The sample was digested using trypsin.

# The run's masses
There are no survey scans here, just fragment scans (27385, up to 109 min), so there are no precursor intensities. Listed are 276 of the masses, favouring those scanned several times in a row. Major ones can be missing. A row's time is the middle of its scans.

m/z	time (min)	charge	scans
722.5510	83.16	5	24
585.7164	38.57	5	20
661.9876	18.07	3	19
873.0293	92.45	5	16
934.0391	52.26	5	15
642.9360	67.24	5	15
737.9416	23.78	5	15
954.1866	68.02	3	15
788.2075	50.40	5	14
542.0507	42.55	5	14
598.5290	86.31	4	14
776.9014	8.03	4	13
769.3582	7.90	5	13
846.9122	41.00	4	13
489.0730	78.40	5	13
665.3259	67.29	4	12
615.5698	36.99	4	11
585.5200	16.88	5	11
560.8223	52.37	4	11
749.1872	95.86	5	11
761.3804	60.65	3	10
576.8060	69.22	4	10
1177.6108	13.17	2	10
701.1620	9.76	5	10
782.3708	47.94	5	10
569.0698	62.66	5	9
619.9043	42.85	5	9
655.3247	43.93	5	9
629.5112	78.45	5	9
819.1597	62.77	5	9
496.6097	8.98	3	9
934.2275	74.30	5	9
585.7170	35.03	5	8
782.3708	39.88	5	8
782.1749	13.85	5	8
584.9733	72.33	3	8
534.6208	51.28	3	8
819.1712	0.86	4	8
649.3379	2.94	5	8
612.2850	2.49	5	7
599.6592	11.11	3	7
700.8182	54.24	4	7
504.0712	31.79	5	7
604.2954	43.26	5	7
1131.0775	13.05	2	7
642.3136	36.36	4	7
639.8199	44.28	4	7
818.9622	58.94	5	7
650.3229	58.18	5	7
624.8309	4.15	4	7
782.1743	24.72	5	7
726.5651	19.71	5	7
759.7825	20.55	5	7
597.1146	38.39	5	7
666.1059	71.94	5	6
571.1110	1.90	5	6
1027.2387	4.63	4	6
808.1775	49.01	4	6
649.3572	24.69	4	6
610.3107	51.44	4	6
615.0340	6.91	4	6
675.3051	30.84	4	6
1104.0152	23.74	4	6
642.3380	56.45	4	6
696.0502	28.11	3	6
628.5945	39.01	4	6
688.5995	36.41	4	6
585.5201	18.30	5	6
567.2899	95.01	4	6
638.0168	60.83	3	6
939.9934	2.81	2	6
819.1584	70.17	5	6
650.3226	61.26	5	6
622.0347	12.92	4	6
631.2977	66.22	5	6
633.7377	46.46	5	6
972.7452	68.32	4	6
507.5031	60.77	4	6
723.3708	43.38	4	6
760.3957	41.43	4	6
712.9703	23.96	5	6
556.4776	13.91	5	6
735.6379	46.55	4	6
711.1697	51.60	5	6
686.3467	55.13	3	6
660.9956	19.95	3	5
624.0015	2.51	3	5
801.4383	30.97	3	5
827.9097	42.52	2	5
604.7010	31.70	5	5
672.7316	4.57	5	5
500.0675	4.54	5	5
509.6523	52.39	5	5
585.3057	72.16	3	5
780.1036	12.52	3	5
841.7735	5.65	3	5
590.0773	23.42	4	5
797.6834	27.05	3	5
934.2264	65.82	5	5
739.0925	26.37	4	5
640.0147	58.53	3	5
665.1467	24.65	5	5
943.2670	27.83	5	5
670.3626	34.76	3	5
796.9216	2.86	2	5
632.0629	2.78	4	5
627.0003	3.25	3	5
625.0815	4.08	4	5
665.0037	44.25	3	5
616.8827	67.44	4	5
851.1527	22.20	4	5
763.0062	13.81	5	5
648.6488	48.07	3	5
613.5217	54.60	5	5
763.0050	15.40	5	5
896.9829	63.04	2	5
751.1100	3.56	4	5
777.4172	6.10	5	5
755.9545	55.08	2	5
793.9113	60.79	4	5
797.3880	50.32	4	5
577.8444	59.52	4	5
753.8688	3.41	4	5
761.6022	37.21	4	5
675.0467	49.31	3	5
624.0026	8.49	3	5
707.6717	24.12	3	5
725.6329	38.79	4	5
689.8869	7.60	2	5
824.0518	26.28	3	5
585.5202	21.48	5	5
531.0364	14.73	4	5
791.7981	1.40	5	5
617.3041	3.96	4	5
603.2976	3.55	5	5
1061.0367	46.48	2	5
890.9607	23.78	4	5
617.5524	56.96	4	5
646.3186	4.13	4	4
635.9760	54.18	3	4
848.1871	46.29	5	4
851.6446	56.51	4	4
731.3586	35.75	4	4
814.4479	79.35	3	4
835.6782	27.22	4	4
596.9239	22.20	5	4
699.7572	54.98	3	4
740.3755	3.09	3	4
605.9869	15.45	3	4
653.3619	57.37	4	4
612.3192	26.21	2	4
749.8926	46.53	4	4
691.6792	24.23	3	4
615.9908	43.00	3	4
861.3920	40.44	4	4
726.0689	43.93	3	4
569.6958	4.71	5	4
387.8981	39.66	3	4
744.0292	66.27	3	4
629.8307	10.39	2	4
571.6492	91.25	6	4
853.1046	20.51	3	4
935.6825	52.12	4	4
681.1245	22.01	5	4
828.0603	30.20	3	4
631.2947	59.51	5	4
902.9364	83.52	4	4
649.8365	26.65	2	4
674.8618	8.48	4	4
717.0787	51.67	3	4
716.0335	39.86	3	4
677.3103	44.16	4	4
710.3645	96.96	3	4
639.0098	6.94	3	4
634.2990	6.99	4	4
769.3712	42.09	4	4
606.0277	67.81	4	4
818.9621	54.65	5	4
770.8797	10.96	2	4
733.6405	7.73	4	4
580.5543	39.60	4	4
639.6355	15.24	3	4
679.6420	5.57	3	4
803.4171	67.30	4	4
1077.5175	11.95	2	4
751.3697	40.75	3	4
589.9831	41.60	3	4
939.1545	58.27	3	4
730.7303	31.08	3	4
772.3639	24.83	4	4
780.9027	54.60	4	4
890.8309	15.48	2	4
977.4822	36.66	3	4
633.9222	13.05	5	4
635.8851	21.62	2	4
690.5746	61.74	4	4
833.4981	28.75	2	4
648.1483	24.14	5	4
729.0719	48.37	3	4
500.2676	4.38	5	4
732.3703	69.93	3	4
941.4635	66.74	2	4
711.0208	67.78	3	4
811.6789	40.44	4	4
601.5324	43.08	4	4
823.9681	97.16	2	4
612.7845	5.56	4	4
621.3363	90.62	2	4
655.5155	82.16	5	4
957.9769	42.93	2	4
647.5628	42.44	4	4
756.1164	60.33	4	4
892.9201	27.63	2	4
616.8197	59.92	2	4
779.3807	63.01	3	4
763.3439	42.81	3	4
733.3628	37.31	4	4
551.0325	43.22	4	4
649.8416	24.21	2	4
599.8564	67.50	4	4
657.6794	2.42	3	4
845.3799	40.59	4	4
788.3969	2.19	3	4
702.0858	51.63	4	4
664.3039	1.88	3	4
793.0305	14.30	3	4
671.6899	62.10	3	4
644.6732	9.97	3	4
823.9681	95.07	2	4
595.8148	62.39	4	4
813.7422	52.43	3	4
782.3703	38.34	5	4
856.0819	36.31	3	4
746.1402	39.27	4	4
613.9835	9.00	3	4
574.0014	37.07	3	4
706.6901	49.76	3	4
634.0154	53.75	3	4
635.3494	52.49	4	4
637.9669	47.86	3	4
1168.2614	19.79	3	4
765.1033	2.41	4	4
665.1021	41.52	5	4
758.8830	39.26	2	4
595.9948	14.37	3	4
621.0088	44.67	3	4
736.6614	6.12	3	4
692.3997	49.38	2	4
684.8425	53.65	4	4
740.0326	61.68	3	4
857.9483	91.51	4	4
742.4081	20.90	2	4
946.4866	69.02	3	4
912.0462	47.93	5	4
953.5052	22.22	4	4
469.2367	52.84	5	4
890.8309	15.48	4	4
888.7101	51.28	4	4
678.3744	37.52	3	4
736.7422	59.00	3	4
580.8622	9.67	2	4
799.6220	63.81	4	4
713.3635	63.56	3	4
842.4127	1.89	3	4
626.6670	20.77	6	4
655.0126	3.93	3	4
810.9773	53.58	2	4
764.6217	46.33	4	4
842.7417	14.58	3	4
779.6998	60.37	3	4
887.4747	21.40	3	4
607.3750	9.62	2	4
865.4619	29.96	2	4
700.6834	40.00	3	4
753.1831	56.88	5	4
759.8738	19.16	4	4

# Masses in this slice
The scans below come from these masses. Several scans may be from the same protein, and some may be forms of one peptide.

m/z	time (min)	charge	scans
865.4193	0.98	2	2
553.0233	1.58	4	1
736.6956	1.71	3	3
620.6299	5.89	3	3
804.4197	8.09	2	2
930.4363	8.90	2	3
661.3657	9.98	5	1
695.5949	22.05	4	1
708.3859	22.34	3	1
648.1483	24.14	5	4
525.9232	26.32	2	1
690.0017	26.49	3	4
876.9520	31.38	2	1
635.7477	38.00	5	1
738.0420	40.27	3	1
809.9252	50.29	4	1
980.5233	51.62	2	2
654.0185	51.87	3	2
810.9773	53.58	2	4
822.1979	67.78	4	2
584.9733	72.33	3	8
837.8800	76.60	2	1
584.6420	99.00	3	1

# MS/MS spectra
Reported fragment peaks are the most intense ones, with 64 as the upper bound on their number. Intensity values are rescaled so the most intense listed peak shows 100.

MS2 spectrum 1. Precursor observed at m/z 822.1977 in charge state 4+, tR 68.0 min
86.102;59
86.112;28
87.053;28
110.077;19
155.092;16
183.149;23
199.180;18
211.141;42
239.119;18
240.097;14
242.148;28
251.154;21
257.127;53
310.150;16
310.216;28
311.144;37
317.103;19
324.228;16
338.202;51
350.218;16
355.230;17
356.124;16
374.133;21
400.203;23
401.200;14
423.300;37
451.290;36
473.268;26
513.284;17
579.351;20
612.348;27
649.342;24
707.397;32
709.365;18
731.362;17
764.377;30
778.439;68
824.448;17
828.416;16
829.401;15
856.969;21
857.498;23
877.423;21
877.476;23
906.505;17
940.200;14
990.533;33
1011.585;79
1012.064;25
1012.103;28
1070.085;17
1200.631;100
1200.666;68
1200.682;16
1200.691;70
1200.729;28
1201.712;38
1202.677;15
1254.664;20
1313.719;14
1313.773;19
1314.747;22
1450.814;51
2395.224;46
Interpretation: [Gln->pyro-Glu]-QILIQQALGSNDPIVYVHLPIILDETSGKK (prob. 0.99)
Protein: a variant or close relative of Glutamate--tRNA ligase (gltX1, A0AAD1DEE9)
Fragment annotation: immonium N at 87.05 | int(ALG) at 242.15 | a3 at 310.22 | int(LPI) at 324.23 | b3 at 338.20 | int(VHL) at 350.22 | int(LIQ) at 355.23 | b4 at 451.29 | b5 at 579.35 | y6 at 649.34 | b6 at 707.40 | y7 at 764.38 | b7 at 778.44 | y15^2+ at 856.97 | y8 at 877.48 | y16^2+ at 906.51 | y9 at 990.53 | y18^2+ at 1011.59 | y11 at 1200.68 | y23^2+ at 1254.66 | y12 at 1313.77 | y13 at 1450.81 | y22 at 2395.22

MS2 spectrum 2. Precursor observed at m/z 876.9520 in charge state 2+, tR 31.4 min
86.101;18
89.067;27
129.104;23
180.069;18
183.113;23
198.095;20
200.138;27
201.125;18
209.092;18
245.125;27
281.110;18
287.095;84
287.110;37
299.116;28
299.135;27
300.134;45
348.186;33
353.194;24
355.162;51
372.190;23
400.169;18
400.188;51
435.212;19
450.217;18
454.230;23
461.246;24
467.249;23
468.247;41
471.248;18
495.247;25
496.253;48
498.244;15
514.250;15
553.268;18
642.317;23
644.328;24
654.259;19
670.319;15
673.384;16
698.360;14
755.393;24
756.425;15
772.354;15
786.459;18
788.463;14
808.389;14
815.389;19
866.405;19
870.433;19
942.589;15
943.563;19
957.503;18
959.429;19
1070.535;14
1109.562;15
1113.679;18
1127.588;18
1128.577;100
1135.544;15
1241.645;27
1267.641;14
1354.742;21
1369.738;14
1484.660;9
Interpretation: DGNLIIGLSN[Deamidated]IFFSNK (prob. 0.98)
Protein: a variant or close relative of Protein disulfide-isomerase DsbK (dsbK, A0A7K1NYD7)
Fragment annotation: b3 at 287.10 | y3 at 348.19 | b4 at 400.19 | y4 at 495.25 | y5 at 642.32 | y6 at 755.39 | y7 at 870.43 | y9 at 1070.54 | y10-H2O at 1109.56 | y10 at 1127.59 | b12-NH3 at 1241.65

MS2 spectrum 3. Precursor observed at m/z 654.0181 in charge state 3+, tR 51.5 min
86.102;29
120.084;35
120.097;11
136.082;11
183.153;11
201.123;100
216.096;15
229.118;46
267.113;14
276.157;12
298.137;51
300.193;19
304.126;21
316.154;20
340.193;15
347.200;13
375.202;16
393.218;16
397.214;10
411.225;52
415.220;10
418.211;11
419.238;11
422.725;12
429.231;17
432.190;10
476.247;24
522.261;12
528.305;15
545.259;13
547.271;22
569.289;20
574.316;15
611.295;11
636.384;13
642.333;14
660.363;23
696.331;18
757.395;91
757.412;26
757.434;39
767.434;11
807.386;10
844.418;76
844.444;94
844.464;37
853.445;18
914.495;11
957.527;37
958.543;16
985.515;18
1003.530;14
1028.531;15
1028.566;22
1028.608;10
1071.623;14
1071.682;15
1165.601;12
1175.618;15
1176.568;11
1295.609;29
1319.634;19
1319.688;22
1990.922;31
Interpretation: DLSIVLGSFAISPIEAAEK (prob. 0.99)
Protein: Penicillin binding protein (pbp1, A9ZLX3)
Fragment annotation: a2 at 201.12 | b2 at 229.12 | y2 at 276.16 | b3-H2O at 298.14 | int(SIV) at 300.19 | b3 at 316.15 | b4-H2O at 411.23 | y8^2+ at 422.73 | b4 at 429.23 | b5 at 528.31 | y5 at 547.27 | y6 at 660.36 | y7 at 757.41 | b8-H2O at 767.43 | y8 at 844.44 | b9-H2O at 914.50 | y9 at 957.53 | y10 at 1028.57 | y11 at 1175.62 | y13 at 1319.69

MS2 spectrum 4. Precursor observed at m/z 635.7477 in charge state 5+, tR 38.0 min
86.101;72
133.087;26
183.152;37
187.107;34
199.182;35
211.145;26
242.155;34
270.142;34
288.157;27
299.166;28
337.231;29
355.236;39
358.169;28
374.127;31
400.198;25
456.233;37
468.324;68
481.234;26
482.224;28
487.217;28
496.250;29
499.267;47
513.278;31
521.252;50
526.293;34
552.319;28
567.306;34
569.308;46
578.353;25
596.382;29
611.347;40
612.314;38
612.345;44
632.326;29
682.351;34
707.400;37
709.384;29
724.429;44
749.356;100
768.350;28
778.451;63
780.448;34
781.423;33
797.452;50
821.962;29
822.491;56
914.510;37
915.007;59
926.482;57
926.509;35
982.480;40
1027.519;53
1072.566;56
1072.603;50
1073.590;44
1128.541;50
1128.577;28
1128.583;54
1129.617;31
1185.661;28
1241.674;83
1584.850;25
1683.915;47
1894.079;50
Interpretation: QILIQQALGSNDPIVYVHLPIILDETSGK (prob. 0.90)
Protein: a variant or close relative of Glutamate--tRNA ligase (gltX1, A0AAD1DEE9)
Fragment annotation: y2-NH3 at 187.11 | b3 at 355.24 | int(GSND) at 374.13 | int(YVH) at 400.20 | b4 at 468.32 | int(YVHL) at 513.28 | y5 at 521.25 | b5-H2O at 578.35 | b5 at 596.38 | b6-NH3 at 707.40 | b6 at 724.43 | y7 at 749.36 | b7-NH3 at 778.45 | y10 at 1072.60 | y11 at 1185.66 | y14 at 1584.85 | y15 at 1683.92 | y17 at 1894.08
Probably co-isolated: IALQNAVSVSSLLLTTEATVHEIK, 4+, precursor 635.10. Ions: y4 at 526.29 | b6 at 611.35 | y8 at 926.48 | y10 at 1128.58

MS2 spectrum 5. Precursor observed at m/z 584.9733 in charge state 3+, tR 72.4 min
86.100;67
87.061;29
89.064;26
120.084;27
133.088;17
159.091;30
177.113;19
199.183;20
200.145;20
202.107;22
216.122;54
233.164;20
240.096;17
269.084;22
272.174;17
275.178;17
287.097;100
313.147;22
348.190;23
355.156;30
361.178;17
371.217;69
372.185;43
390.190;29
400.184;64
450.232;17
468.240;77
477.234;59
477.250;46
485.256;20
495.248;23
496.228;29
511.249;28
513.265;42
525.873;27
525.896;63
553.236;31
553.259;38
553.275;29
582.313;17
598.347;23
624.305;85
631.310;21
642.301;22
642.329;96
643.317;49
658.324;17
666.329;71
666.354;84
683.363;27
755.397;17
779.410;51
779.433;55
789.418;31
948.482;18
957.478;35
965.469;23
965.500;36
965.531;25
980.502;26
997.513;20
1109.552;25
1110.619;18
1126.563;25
Same neutral mass as scan 2, in a different charge state, but 41 min later. Recurring here: that scan's b3, b4, y3, y4, y5 and y6.
Interpretation: DGNLIIGLSN[Deamidated]IFFSNK (prob. 0.90) / DGNLIIGLSNIFFSNK via the M+1 peak (prob. 0.05)
The 1 Da shift has two readings: isotope or deamidation.
Protein: a variant or close relative of Protein disulfide-isomerase DsbK (dsbK, A0A7K1NYD7)
Fragment annotation (best match): b3-H2O at 269.08 | b3 at 287.10 | y5-NH3^2+ at 313.15 | y3 at 348.19 | a4 at 372.19 | b4 at 400.18 | y4-H2O at 477.25 | y4 at 495.25 | b5 at 513.27 | y5-H2O at 624.31 | y5 at 642.33 | b7-NH3 at 666.35 | b7 at 683.36 | y6 at 755.40 | b8-NH3 at 779.43 | y8 at 957.48 | b10-H2O at 980.50 | y10-H2O at 1109.55

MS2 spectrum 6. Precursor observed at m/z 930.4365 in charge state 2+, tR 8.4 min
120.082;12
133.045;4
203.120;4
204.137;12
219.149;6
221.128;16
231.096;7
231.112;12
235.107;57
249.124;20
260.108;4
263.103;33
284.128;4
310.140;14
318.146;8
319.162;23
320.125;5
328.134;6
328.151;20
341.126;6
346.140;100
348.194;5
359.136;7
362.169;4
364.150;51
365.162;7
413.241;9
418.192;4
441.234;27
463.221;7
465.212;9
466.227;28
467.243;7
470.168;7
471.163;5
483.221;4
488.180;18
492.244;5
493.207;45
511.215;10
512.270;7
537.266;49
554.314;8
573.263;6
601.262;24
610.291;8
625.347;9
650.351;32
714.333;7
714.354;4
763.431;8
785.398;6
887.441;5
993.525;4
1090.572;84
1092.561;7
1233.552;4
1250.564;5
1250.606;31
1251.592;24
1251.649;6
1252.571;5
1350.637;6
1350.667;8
Interpretation: DFTFVC[Carbamidomethyl]PTEIIAFDK[Carbamidomethyl] (prob. 0.40) / DFTFVC[Carbamidomethyl]PTEIIAFD[Carbamidomethyl]K (prob. 0.35)
Too few site-determining ions to place the modification firmly.
Protein: 26 kDa antigen (F7218_02555, Q93SI8), if the peptide is right
Fragment annotation (best match): immonium F at 120.08 | y1 at 204.14 | int(FT-CO) at 221.13 | int(TE) at 231.10 | int(FT-H2O) at 231.11 | a2 at 235.11 | int(FT) at 249.12 | int(VC[Carbamidomethyl]) at 260.11 | b2 at 263.10 | int(PTE-H2O) at 310.14 | y2 at 319.16 | int(PTE) at 328.15 | int(C[Carbamidomethyl]PT-H2O) at 341.13 | b3-H2O at 346.14 | int(TFV) at 348.19 | int(C[Carbamidomethyl]PT) at 359.14 | b3 at 364.15 | int(PTEI) at 441.23 | y3 at 466.23 | a4 at 483.22 | int(C[Carbamidomethyl]PTE) at 488.18 | b4-H2O at 493.21 | b4 at 511.22 | y4 at 537.27 | int(PTEII) at 554.31 | b5 at 610.29 | y5 at 650.35 | y6 at 763.43 | y8 at 993.53 | y9 at 1090.57 | y10 at 1250.61

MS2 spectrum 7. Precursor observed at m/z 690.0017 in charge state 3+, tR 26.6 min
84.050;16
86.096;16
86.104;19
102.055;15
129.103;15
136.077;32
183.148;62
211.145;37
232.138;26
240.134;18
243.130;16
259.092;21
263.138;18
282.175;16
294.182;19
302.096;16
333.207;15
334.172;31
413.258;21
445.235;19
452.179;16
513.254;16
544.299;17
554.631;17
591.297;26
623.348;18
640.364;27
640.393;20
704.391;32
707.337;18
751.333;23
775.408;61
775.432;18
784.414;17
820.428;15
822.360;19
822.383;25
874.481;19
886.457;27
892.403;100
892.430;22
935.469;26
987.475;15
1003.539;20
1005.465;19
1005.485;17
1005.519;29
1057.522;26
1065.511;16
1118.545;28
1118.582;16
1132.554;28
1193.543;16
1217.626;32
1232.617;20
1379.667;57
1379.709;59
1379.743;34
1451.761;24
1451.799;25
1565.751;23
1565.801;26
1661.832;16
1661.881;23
Interpretation: no confident match

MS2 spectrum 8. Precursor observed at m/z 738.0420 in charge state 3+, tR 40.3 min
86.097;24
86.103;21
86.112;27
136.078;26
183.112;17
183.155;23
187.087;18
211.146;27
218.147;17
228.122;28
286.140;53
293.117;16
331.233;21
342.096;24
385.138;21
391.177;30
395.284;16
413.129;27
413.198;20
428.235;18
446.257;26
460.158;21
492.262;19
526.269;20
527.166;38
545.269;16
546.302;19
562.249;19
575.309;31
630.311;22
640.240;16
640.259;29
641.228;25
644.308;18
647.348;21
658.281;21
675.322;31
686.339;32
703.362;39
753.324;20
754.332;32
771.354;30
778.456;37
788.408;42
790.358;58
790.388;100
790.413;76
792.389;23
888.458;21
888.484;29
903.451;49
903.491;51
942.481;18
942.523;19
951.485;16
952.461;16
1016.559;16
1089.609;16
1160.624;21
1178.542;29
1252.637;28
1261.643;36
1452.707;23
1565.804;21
Interpretation: LGDLFEIYTGSLLSQEDLAK (prob. 0.99)
Protein: HP1471-R of type II restriction and modification system (hp1471, Q2HWD3)
Fragment annotation: immonium L/I at 86.10 | immonium Y at 136.08 | y2 at 218.15 | b3 at 286.14 | y3 at 331.23 | y4 at 446.26 | b5 at 546.30 | y5 at 575.31 | b6 at 675.32 | y6-NH3 at 686.34 | y6 at 703.36 | b7 at 788.41 | y7 at 790.39 | y8 at 903.49 | b8 at 951.49 | y9 at 1016.56 | y11 at 1160.62 | y12 at 1261.64

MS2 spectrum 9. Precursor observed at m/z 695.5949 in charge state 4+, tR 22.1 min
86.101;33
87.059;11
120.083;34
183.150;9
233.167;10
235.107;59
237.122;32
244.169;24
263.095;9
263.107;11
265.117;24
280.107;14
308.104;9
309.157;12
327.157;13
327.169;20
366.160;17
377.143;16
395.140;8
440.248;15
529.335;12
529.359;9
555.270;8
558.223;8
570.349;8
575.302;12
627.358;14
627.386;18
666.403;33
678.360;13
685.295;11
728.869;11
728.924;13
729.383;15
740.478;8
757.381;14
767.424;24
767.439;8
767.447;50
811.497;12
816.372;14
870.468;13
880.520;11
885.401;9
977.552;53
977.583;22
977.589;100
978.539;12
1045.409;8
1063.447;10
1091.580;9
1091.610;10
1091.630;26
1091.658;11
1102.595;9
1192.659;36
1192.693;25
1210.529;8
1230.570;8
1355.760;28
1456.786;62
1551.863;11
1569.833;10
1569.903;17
Interpretation: DFNPTQLSC[Carbamidomethyl]FITYTNPITHQIIR (prob. 0.99)
Protein: tRNA uridine 5-carboxymethylaminomethyl modification enzyme MnmG (mnmG, Q9ZML9)
Fragment annotation: immonium F at 120.08 | a2 at 235.11 | int(TY-CO) at 237.12 | b2 at 263.11 | int(TY) at 265.12 | int(C[Carbamidomethyl]F) at 308.10 | b3 at 377.14 | int(SC[Carbamidomethyl]F) at 395.14 | int(PTQL) at 440.25 | y4 at 529.34 | b5-NH3 at 558.22 | y5 at 666.40 | b6-H2O at 685.30 | y6 at 767.45 | b7 at 816.37 | y7 at 880.52 | b8-H2O at 885.40 | y8 at 977.59 | b9 at 1063.45 | y9 at 1091.63 | y10 at 1192.69 | b10 at 1210.53 | y11 at 1355.76 | y12 at 1456.79 | y13-H2O at 1551.86 | y13 at 1569.90

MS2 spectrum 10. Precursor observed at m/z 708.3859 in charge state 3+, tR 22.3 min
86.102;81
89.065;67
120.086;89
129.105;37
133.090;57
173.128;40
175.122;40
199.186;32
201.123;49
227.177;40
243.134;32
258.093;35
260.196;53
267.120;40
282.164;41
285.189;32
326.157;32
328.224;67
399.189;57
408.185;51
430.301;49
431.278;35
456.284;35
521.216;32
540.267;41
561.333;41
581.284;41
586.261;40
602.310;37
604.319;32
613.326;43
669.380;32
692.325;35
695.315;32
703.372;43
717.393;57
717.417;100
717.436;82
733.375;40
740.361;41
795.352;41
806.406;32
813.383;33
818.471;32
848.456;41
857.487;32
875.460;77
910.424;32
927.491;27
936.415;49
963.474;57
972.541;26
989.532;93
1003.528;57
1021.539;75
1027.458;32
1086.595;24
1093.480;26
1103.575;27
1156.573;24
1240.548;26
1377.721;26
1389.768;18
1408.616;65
Interpretation: LLTPYFSAGALNGTGVMGLLK (prob. 0.90)
Protein: Aminobenzoate synthetase (AA973_01445, A0A1A9HAG5)
Fragment annotation: b2 at 227.18 | y2 at 260.20 | b3 at 328.22 | y4 at 430.30 | y5 at 561.33 | b6-H2O at 717.39 | y7 at 717.44 | y8 at 818.47 | y9-H2O at 857.49 | b8-H2O at 875.46 | y10 at 989.53 | b10-H2O at 1003.53 | b10 at 1021.54

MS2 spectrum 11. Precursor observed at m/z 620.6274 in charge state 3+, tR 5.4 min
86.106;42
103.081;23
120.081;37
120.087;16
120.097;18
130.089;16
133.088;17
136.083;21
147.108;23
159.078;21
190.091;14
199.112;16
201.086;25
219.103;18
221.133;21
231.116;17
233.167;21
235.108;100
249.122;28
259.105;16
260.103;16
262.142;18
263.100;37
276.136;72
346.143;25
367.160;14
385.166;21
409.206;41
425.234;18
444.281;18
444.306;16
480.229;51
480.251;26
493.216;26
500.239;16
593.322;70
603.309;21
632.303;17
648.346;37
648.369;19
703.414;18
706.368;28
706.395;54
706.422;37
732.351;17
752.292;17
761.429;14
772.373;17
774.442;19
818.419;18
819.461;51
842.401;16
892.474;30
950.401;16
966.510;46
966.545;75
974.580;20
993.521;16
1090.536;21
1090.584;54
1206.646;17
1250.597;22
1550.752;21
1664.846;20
Interpretation: DFTFVC[Carbamidomethyl]PTE[Carbamidomethyl]IIAFDK (prob. 0.90)
Protein: 26 kDa antigen (F7218_02555, Q93SI8)
Fragment annotation: immonium F at 120.08 | a2 at 235.11 | y2 at 262.14 | b2 at 263.10 | b3-H2O at 346.14 | y3 at 409.21 | y4 at 480.25 | b4-H2O at 493.22 | y5 at 593.32 | y6 at 706.42 | y7 at 892.47 | b8-H2O at 950.40 | y8 at 993.52 | y9 at 1090.58 | y10 at 1250.60

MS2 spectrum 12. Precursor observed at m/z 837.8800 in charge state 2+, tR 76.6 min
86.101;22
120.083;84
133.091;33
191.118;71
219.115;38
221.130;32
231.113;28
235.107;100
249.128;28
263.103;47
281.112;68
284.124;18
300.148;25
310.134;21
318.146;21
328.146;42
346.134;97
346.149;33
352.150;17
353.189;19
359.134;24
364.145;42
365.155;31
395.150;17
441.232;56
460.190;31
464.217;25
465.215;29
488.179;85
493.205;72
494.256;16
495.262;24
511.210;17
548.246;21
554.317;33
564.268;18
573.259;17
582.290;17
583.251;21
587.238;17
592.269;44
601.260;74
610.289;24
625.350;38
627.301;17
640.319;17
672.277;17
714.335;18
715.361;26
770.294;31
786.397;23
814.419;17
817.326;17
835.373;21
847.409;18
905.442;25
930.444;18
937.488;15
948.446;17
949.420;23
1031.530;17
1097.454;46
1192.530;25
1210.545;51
Interpretation: DFTFVC[Carbamidomethyl]PTEIIAFD (prob. 0.99)
Protein: 26 kDa antigen (F7218_02555, Q93SI8)
Fragment annotation: immonium F at 120.08 | a2 at 235.11 | b2 at 263.10 | y2 at 281.11 | b3-H2O at 346.13 | y3 at 352.15 | int(C[Carbamidomethyl]PT) at 359.13 | b3 at 364.15 | int(PTEI) at 441.23 | int(C[Carbamidomethyl]PTE) at 488.18 | b4-H2O at 493.21 | int(FTFV) at 495.26 | b4 at 511.21 | int(PTEII) at 554.32 | a5 at 582.29 | b5-H2O at 592.27 | b5 at 610.29 | int(PTEIIA) at 625.35 | b9 at 1097.45 | b10-H2O at 1192.53 | b10 at 1210.55

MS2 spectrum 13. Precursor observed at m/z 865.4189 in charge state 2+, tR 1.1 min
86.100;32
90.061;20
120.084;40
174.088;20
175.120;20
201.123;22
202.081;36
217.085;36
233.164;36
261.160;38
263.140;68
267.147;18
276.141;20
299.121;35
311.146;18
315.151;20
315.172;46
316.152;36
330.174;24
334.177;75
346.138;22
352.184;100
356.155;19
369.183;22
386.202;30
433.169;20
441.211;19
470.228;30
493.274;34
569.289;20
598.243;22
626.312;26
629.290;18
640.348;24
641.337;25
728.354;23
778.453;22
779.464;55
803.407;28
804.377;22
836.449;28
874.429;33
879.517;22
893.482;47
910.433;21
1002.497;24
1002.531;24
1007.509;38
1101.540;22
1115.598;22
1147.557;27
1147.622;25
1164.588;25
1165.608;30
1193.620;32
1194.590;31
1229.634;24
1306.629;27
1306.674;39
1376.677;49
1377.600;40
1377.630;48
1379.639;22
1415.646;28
Interpretation: NSLADNIQAYFFQAK (prob. 0.99)
Protein: Rod shape-determining protein MreC (BIZ48_04285, A0A1Q9J964)
Fragment annotation: a2 at 174.09 | y2-NH3 at 201.12 | b2 at 202.08 | b3 at 315.17 | b4-NH3 at 369.18 | b4 at 386.20 | y4 at 493.27 | b6-NH3 at 598.24 | y5 at 640.35 | b7 at 728.35 | y6 at 803.41 | y7 at 874.43 | b9-NH3 at 910.43 | y8 at 1002.50 | y9 at 1115.60 | y10 at 1229.63

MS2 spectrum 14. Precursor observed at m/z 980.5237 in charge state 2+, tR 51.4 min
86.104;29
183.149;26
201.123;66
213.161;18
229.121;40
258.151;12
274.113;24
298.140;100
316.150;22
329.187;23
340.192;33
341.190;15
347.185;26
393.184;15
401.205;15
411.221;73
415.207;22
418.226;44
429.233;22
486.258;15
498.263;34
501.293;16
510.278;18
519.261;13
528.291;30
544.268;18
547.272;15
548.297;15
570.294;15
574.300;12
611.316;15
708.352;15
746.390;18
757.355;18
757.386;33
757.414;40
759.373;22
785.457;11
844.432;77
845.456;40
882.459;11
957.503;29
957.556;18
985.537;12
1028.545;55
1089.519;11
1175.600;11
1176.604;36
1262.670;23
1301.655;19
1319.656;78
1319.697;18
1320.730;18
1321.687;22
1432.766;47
The same neutral mass as scan 3, in a different charge state and at about the same time. The peaks in common include scan 3's b2, b3, b4, y5, y7, y8, y10 and y13.
Interpretation: DLSIVLGSFAISPIEAAEK (prob. 0.99)
Protein: Penicillin binding protein (pbp1, A9ZLX3)
Fragment annotation: a2 at 201.12 | int(IV) at 213.16 | b2 at 229.12 | b3-H2O at 298.14 | b3 at 316.15 | y3-H2O at 329.19 | y4-NH3 at 401.21 | b4-H2O at 411.22 | y4 at 418.23 | b4 at 429.23 | y5 at 547.27 | y7 at 757.41 | y8 at 844.43 | b10-H2O at 985.54 | y10 at 1028.55 | y12 at 1262.67 | y13-H2O at 1301.66 | y13 at 1319.70 | y14 at 1432.77

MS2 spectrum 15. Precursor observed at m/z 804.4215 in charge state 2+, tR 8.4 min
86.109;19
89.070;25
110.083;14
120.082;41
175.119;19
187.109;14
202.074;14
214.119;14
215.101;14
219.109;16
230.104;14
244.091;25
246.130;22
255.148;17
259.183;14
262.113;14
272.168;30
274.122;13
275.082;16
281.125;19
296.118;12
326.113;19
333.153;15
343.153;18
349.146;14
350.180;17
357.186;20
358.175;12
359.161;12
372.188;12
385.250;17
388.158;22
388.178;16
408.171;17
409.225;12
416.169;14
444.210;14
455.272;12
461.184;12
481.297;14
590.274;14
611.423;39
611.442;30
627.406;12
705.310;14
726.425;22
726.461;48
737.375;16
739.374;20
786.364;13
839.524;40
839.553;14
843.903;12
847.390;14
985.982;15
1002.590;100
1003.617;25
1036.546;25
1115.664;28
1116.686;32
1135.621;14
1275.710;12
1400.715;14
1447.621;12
Interpretation: FANC[Carbamidomethyl]LYLDLILPR (prob. 0.99)
Protein: protein adenylyltransferase (B0X56_04660, A0ABD6QX11)
Fragment annotation: immonium F at 120.08 | y1 at 175.12 | b2 at 219.11 | y2-NH3 at 255.15 | y2 at 272.17 | b3 at 333.15 | y3 at 385.25 | int(NC[Carbamidomethyl]L) at 388.16 | y5 at 611.42 | y6 at 726.46 | y7 at 839.52 | y8 at 1002.59 | y9 at 1115.66 | y10 at 1275.71

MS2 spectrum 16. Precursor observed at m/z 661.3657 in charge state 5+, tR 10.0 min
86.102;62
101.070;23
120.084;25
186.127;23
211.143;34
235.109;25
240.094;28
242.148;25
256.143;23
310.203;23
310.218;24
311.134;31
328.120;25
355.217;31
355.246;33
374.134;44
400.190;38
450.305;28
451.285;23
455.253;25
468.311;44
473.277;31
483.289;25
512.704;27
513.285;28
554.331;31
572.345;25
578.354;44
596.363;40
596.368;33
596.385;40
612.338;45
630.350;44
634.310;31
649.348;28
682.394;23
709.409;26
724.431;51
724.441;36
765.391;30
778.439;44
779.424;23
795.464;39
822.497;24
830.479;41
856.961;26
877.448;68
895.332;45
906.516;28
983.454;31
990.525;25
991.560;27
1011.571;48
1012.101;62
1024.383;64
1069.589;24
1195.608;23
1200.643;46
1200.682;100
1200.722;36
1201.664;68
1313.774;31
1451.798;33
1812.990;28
Against scan 1, this peptide measures about 17.03 Da heavier. Recurring here: that scan's y6, y9, y11, y12, y16^2+ and y18^2+. Shifted by that mass: that scan's b4 to 468.31, b5 to 596.39, b6 to 724.43, b7 to 795.46.
Interpretation: QILIQQALGSNDPIVYVHLPIILDETSGKK (prob. 0.90)
Protein: a variant or close relative of Glutamate--tRNA ligase (gltX1, A0AAD1DEE9)
Fragment annotation: a1 at 101.07 | b2 at 242.15 | b4-H2O at 450.31 | b4-NH3 at 451.29 | b4 at 468.31 | int(LIQQ) at 483.29 | int(PIVYV) at 572.35 | b5-H2O at 578.35 | b5 at 596.39 | y6 at 649.35 | b6 at 724.43 | b7-NH3 at 778.44 | b7 at 795.46 | y8 at 877.45 | y16^2+ at 906.52 | y9 at 990.53 | y18^2+ at 1011.57 | y11 at 1200.68 | y12 at 1313.77

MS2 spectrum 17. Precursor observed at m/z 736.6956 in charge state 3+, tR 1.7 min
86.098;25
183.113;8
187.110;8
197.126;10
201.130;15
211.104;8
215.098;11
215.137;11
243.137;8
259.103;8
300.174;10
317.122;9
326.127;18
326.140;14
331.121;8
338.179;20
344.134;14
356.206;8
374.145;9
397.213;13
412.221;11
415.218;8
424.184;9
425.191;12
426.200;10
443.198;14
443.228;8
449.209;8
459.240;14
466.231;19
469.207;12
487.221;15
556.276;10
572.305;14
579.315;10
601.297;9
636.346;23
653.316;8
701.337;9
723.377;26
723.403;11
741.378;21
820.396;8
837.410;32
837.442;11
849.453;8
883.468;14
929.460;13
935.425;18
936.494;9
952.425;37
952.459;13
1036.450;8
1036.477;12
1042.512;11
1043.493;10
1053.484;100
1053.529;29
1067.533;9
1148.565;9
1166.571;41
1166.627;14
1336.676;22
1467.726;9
Interpretation: EVDVLGGAMGIITDNSGLQYR (prob. 0.99)
Protein: a variant or close relative of tRNA uridine 5-carboxymethylaminomethyl modification enzyme MnmG (mnmG, Q9ZML9)
Fragment annotation: immonium L/I at 86.10 | int(IT-H2O) at 197.13 | b2-H2O at 211.10 | int(IT) at 215.14 | int(NSG) at 259.10 | b3-H2O at 326.14 | int(TDN) at 331.12 | y2 at 338.18 | y3-NH3 at 449.21 | y3 at 466.23 | y4 at 579.32 | y5 at 636.35 | y6 at 723.38 | b8 at 741.38 | y7-NH3 at 820.40 | y7 at 837.41 | y8-NH3 at 935.43 | y8 at 952.46 | y9-NH3 at 1036.48 | b11 at 1042.51 | y9 at 1053.48 | y10-H2O at 1148.57 | y10 at 1166.57 | y12 at 1336.68 | y13 at 1467.73

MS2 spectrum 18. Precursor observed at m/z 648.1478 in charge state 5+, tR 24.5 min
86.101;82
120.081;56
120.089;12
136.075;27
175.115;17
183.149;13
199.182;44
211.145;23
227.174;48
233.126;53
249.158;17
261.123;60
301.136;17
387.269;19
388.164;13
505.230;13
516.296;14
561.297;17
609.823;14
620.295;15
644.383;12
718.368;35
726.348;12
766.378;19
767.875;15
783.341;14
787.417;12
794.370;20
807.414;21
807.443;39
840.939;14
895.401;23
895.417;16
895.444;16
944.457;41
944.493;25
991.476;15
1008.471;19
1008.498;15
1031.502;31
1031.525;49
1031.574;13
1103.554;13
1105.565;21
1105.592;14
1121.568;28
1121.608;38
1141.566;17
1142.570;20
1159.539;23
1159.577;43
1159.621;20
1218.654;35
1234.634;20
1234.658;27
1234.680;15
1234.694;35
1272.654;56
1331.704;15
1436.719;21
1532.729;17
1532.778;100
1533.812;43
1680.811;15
Interpretation: ILLTGNSHGVELPLIFPYIQSHYQEVLR (prob. 0.90)
Protein: Glutamate--tRNA ligase (gltX1, A0AAD1DEE9)
Fragment annotation: immonium F at 120.08 | immonium Y at 136.08 | a2 at 199.18 | b2 at 227.17 | y3 at 387.27 | b11^2+ at 561.30 | y5 at 644.38 | y11^2+ at 718.37 | y6 at 807.44 | y7 at 944.49 | y8 at 1031.53 | b11 at 1121.61 | y9-H2O at 1141.57 | y9-NH3 at 1142.57 | y9 at 1159.58 | b12 at 1234.68 | y10 at 1272.65 | y12 at 1532.78

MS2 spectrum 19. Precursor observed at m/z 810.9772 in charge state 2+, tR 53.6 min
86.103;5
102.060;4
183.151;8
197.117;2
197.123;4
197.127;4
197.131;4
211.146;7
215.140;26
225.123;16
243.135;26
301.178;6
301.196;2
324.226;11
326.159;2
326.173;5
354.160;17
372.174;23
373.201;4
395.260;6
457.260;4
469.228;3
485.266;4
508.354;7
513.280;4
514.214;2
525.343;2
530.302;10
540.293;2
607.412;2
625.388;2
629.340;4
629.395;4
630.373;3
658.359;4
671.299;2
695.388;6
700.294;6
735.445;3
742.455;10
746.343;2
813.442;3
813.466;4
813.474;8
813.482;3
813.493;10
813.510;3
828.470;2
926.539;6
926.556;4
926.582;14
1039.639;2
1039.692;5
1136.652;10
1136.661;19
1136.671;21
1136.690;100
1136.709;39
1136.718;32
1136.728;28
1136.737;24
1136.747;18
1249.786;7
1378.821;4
Interpretation: ELEIPIIALVQLNR (prob. 0.99)
Protein: Replicative DNA helicase DnaB (dnaB, O25916)
Fragment annotation: a2 at 215.14 | b2-H2O at 225.12 | b2 at 243.14 | int(IPI) at 324.23 | b3-H2O at 354.16 | b3 at 372.17 | b4 at 485.27 | y4-NH3 at 513.28 | y4 at 530.30 | int(PIIALV) at 607.41 | b6 at 695.39 | y6 at 742.46 | y7 at 813.49 | y8 at 926.58 | y10 at 1136.72 | y11 at 1249.79 | y12 at 1378.82

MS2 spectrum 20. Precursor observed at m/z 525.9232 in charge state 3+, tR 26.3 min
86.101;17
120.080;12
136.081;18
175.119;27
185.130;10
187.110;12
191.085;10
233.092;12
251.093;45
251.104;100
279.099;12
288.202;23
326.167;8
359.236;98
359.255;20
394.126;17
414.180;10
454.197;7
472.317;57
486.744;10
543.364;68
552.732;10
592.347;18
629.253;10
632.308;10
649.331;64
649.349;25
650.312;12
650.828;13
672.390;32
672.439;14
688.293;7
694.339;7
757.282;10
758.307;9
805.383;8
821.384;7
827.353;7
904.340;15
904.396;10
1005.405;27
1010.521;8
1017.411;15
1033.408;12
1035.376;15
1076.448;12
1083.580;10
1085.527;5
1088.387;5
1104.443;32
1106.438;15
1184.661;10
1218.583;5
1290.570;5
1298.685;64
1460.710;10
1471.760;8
Interpretation: DYDVLFEEAIALR with a sodium ion in place of a proton (+21.982 Da) (unlocalised) (prob. 0.90)
Protein: 26 kDa antigen (F7218_02555, Q93SI8)
Fragment annotation: immonium F at 120.08 | y1 at 175.12 | int(AI) at 185.13 | a2 at 251.10 | b2 at 279.10 | y2 at 288.20 | y3 at 359.24 | b3 at 394.13 | y4 at 472.32 | y5 at 543.36 | y11^2+ at 649.35 | b8 at 1033.41 | a9 at 1076.45 | y9 at 1083.58 | b9 at 1104.44

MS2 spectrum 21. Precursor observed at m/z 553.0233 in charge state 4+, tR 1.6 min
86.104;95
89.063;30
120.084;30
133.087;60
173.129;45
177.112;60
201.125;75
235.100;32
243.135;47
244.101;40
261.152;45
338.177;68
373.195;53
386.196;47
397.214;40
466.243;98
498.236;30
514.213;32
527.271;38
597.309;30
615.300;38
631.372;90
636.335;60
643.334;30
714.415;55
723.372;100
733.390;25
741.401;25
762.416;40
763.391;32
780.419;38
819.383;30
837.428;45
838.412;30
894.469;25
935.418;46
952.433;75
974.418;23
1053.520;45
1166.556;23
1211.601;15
Interpretation: EVDVLGGAMGIITDNSGLQYR via the M+1 peak (prob. 0.90)
Protein: a variant or close relative of tRNA uridine 5-carboxymethylaminomethyl modification enzyme MnmG (mnmG, Q9ZML9)
Fragment annotation: a2 at 201.13 | y2 at 338.18 | int(SGLQ) at 386.20 | y3 at 466.24 | y5 at 636.34 | y6 at 723.37 | y7 at 837.43 | y8-NH3 at 935.42 | y8 at 952.43 | y10 at 1166.56

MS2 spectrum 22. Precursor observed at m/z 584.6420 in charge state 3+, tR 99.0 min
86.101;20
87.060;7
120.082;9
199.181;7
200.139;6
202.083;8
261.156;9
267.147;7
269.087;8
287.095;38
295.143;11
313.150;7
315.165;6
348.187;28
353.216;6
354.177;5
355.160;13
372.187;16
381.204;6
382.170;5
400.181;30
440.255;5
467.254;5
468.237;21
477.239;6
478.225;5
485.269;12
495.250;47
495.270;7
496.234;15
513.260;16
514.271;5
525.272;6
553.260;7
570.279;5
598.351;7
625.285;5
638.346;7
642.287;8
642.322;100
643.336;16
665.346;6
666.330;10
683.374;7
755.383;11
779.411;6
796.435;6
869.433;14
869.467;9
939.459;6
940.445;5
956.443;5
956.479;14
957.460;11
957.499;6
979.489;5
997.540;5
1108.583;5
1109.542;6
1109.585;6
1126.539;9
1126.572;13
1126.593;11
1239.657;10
Compared with scan 2, the neutral mass is about 0.99 Da lighter. The peaks in common include scan 2's b3, b4, y3, y4 and y5. Moved by the same mass: that scan's y7 to 869.47, y10 to 1126.59.
Interpretation: DGNLIIGLSNIFFSNK (prob. 0.99)
Protein: a variant or close relative of Protein disulfide-isomerase DsbK (dsbK, A0A7K1NYD7)
Fragment annotation: immonium F at 120.08 | int(SN) at 202.08 | y2 at 261.16 | int(FF-CO) at 267.15 | b3-H2O at 269.09 | b3 at 287.10 | int(FF) at 295.14 | y5-NH3^2+ at 313.15 | int(LSN) at 315.17 | y3 at 348.19 | a4 at 372.19 | b4-H2O at 382.17 | b4 at 400.18 | y4-H2O at 477.24 | y4-NH3 at 478.23 | a5 at 485.27 | y4 at 495.25 | b5-NH3 at 496.23 | b5 at 513.26 | y5 at 642.32 | b7 at 683.37 | y7 at 869.47 | y8-NH3 at 939.46 | y8 at 956.48 | b10 at 997.54 | y10-H2O at 1108.58 | y10-NH3 at 1109.54 | y10-H2O isotope at 1109.59 | y10 at 1126.59 | y11 at 1239.66

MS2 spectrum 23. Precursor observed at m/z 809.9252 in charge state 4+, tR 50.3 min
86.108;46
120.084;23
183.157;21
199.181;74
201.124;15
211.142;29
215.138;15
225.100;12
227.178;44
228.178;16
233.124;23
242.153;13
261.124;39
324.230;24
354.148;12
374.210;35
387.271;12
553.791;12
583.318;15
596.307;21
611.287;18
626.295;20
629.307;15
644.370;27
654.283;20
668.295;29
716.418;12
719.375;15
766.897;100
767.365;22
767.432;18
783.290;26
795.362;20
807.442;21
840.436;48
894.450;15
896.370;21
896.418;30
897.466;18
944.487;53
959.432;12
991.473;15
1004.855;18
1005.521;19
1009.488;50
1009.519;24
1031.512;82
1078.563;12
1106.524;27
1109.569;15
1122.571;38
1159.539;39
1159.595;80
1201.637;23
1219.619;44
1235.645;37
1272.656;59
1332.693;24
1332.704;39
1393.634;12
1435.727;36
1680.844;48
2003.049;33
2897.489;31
Same neutral mass as scan 18, in a different charge state, but 26 min later. The peaks in common include that scan's b2, y3, y5, y6, y7, y8, y9 and y10.
Interpretation: ILLTGNSHGVELPLIFPYIQSHYQEVLR (prob. 0.90)
Protein: Glutamate--tRNA ligase (gltX1, A0AAD1DEE9)
Fragment annotation: immonium F at 120.08 | a2 at 199.18 | b2 at 227.18 | int(LPL) at 324.23 | y3 at 387.27 | y5 at 644.37 | y12^2+ at 766.90 | y6 at 807.44 | y13^2+ at 840.44 | y7 at 944.49 | y8 at 1031.51 | y9 at 1159.60 | y10 at 1272.66 | y11 at 1435.73 | y16 at 2003.05 | y25 at 2897.49

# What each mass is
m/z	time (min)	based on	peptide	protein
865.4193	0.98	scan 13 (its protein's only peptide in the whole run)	NSLADNIQAYFFQAK	Rod shape-determining protein MreC (A0A1Q9J964) (rests on one peptide)
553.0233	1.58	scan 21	EVDVLGGAMGIITDNSGLQYR via the M+1 peak	a variant or close relative of mnmG
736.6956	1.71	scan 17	EVDVLGGAMGIITDNSGLQYR	a variant or close relative of mnmG
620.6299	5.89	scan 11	DFTFVC[Carbamidomethyl]PTE[Carbamidomethyl]IIAFDK	26 kDa antigen (Q93SI8)
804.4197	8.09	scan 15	FANC[Carbamidomethyl]LYLDLILPR	protein adenylyltransferase (A0ABD6QX11)
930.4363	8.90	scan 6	DFTFVC[Carbamidomethyl]PTEIIAFDK[Carbamidomethyl] (only a guess)	26 kDa antigen (Q93SI8), if the peptide is right
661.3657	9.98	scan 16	QILIQQALGSNDPIVYVHLPIILDETSGKK	a variant or close relative of gltX1
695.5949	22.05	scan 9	DFNPTQLSC[Carbamidomethyl]FITYTNPITHQIIR	mnmG
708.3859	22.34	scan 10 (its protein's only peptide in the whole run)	LLTPYFSAGALNGTGVMGLLK	Aminobenzoate synthetase (A0A1A9HAG5) (rests on one peptide)
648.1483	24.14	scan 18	ILLTGNSHGVELPLIFPYIQSHYQEVLR	gltX1
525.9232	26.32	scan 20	DYDVLFEEAIALR + a sodium ion in place of a proton (+21.982 Da) (site open)	26 kDa antigen (Q93SI8)
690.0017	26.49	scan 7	unknown	-
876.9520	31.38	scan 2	DGNLIIGLSN[Deamidated]IFFSNK	a variant or close relative of dsbK
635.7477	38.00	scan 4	QILIQQALGSNDPIVYVHLPIILDETSGK	a variant or close relative of gltX1
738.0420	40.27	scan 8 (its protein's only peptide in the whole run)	LGDLFEIYTGSLLSQEDLAK	HP1471-R of type II restriction and modification system (Q2HWD3) (rests on one peptide)
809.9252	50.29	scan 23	ILLTGNSHGVELPLIFPYIQSHYQEVLR	gltX1
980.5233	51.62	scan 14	DLSIVLGSFAISPIEAAEK	pbp1
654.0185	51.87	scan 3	DLSIVLGSFAISPIEAAEK	pbp1
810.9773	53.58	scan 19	ELEIPIIALVQLNR	dnaB
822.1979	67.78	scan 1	[Gln->pyro-Glu]-QILIQQALGSNDPIVYVHLPIILDETSGKK	a variant or close relative of gltX1
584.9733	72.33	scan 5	DGNLIIGLSN[Deamidated]IFFSNK	a variant or close relative of dsbK
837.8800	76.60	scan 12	DFTFVC[Carbamidomethyl]PTEIIAFD	26 kDa antigen (Q93SI8)
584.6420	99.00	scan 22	DGNLIIGLSNIFFSNK	a variant or close relative of dsbK

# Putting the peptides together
- Scans 1, 4, 16, 18 and 23: 3 peptides of Glutamate--tRNA ligase (gltX1, A0AAD1DEE9) or of its close relatives.
- Scans 9, 17 and 21: 2 peptides of tRNA uridine 5-carboxymethylaminomethyl modification enzyme MnmG (mnmG, Q9ZML9) or of its close relatives.
- Scans 11, 12 and 20: 3 peptides of 26 kDa antigen (F7218_02555, Q93SI8). These scans cover residues 44-58 and 112-124 of its 198 residues. Scan 6 may belong here too.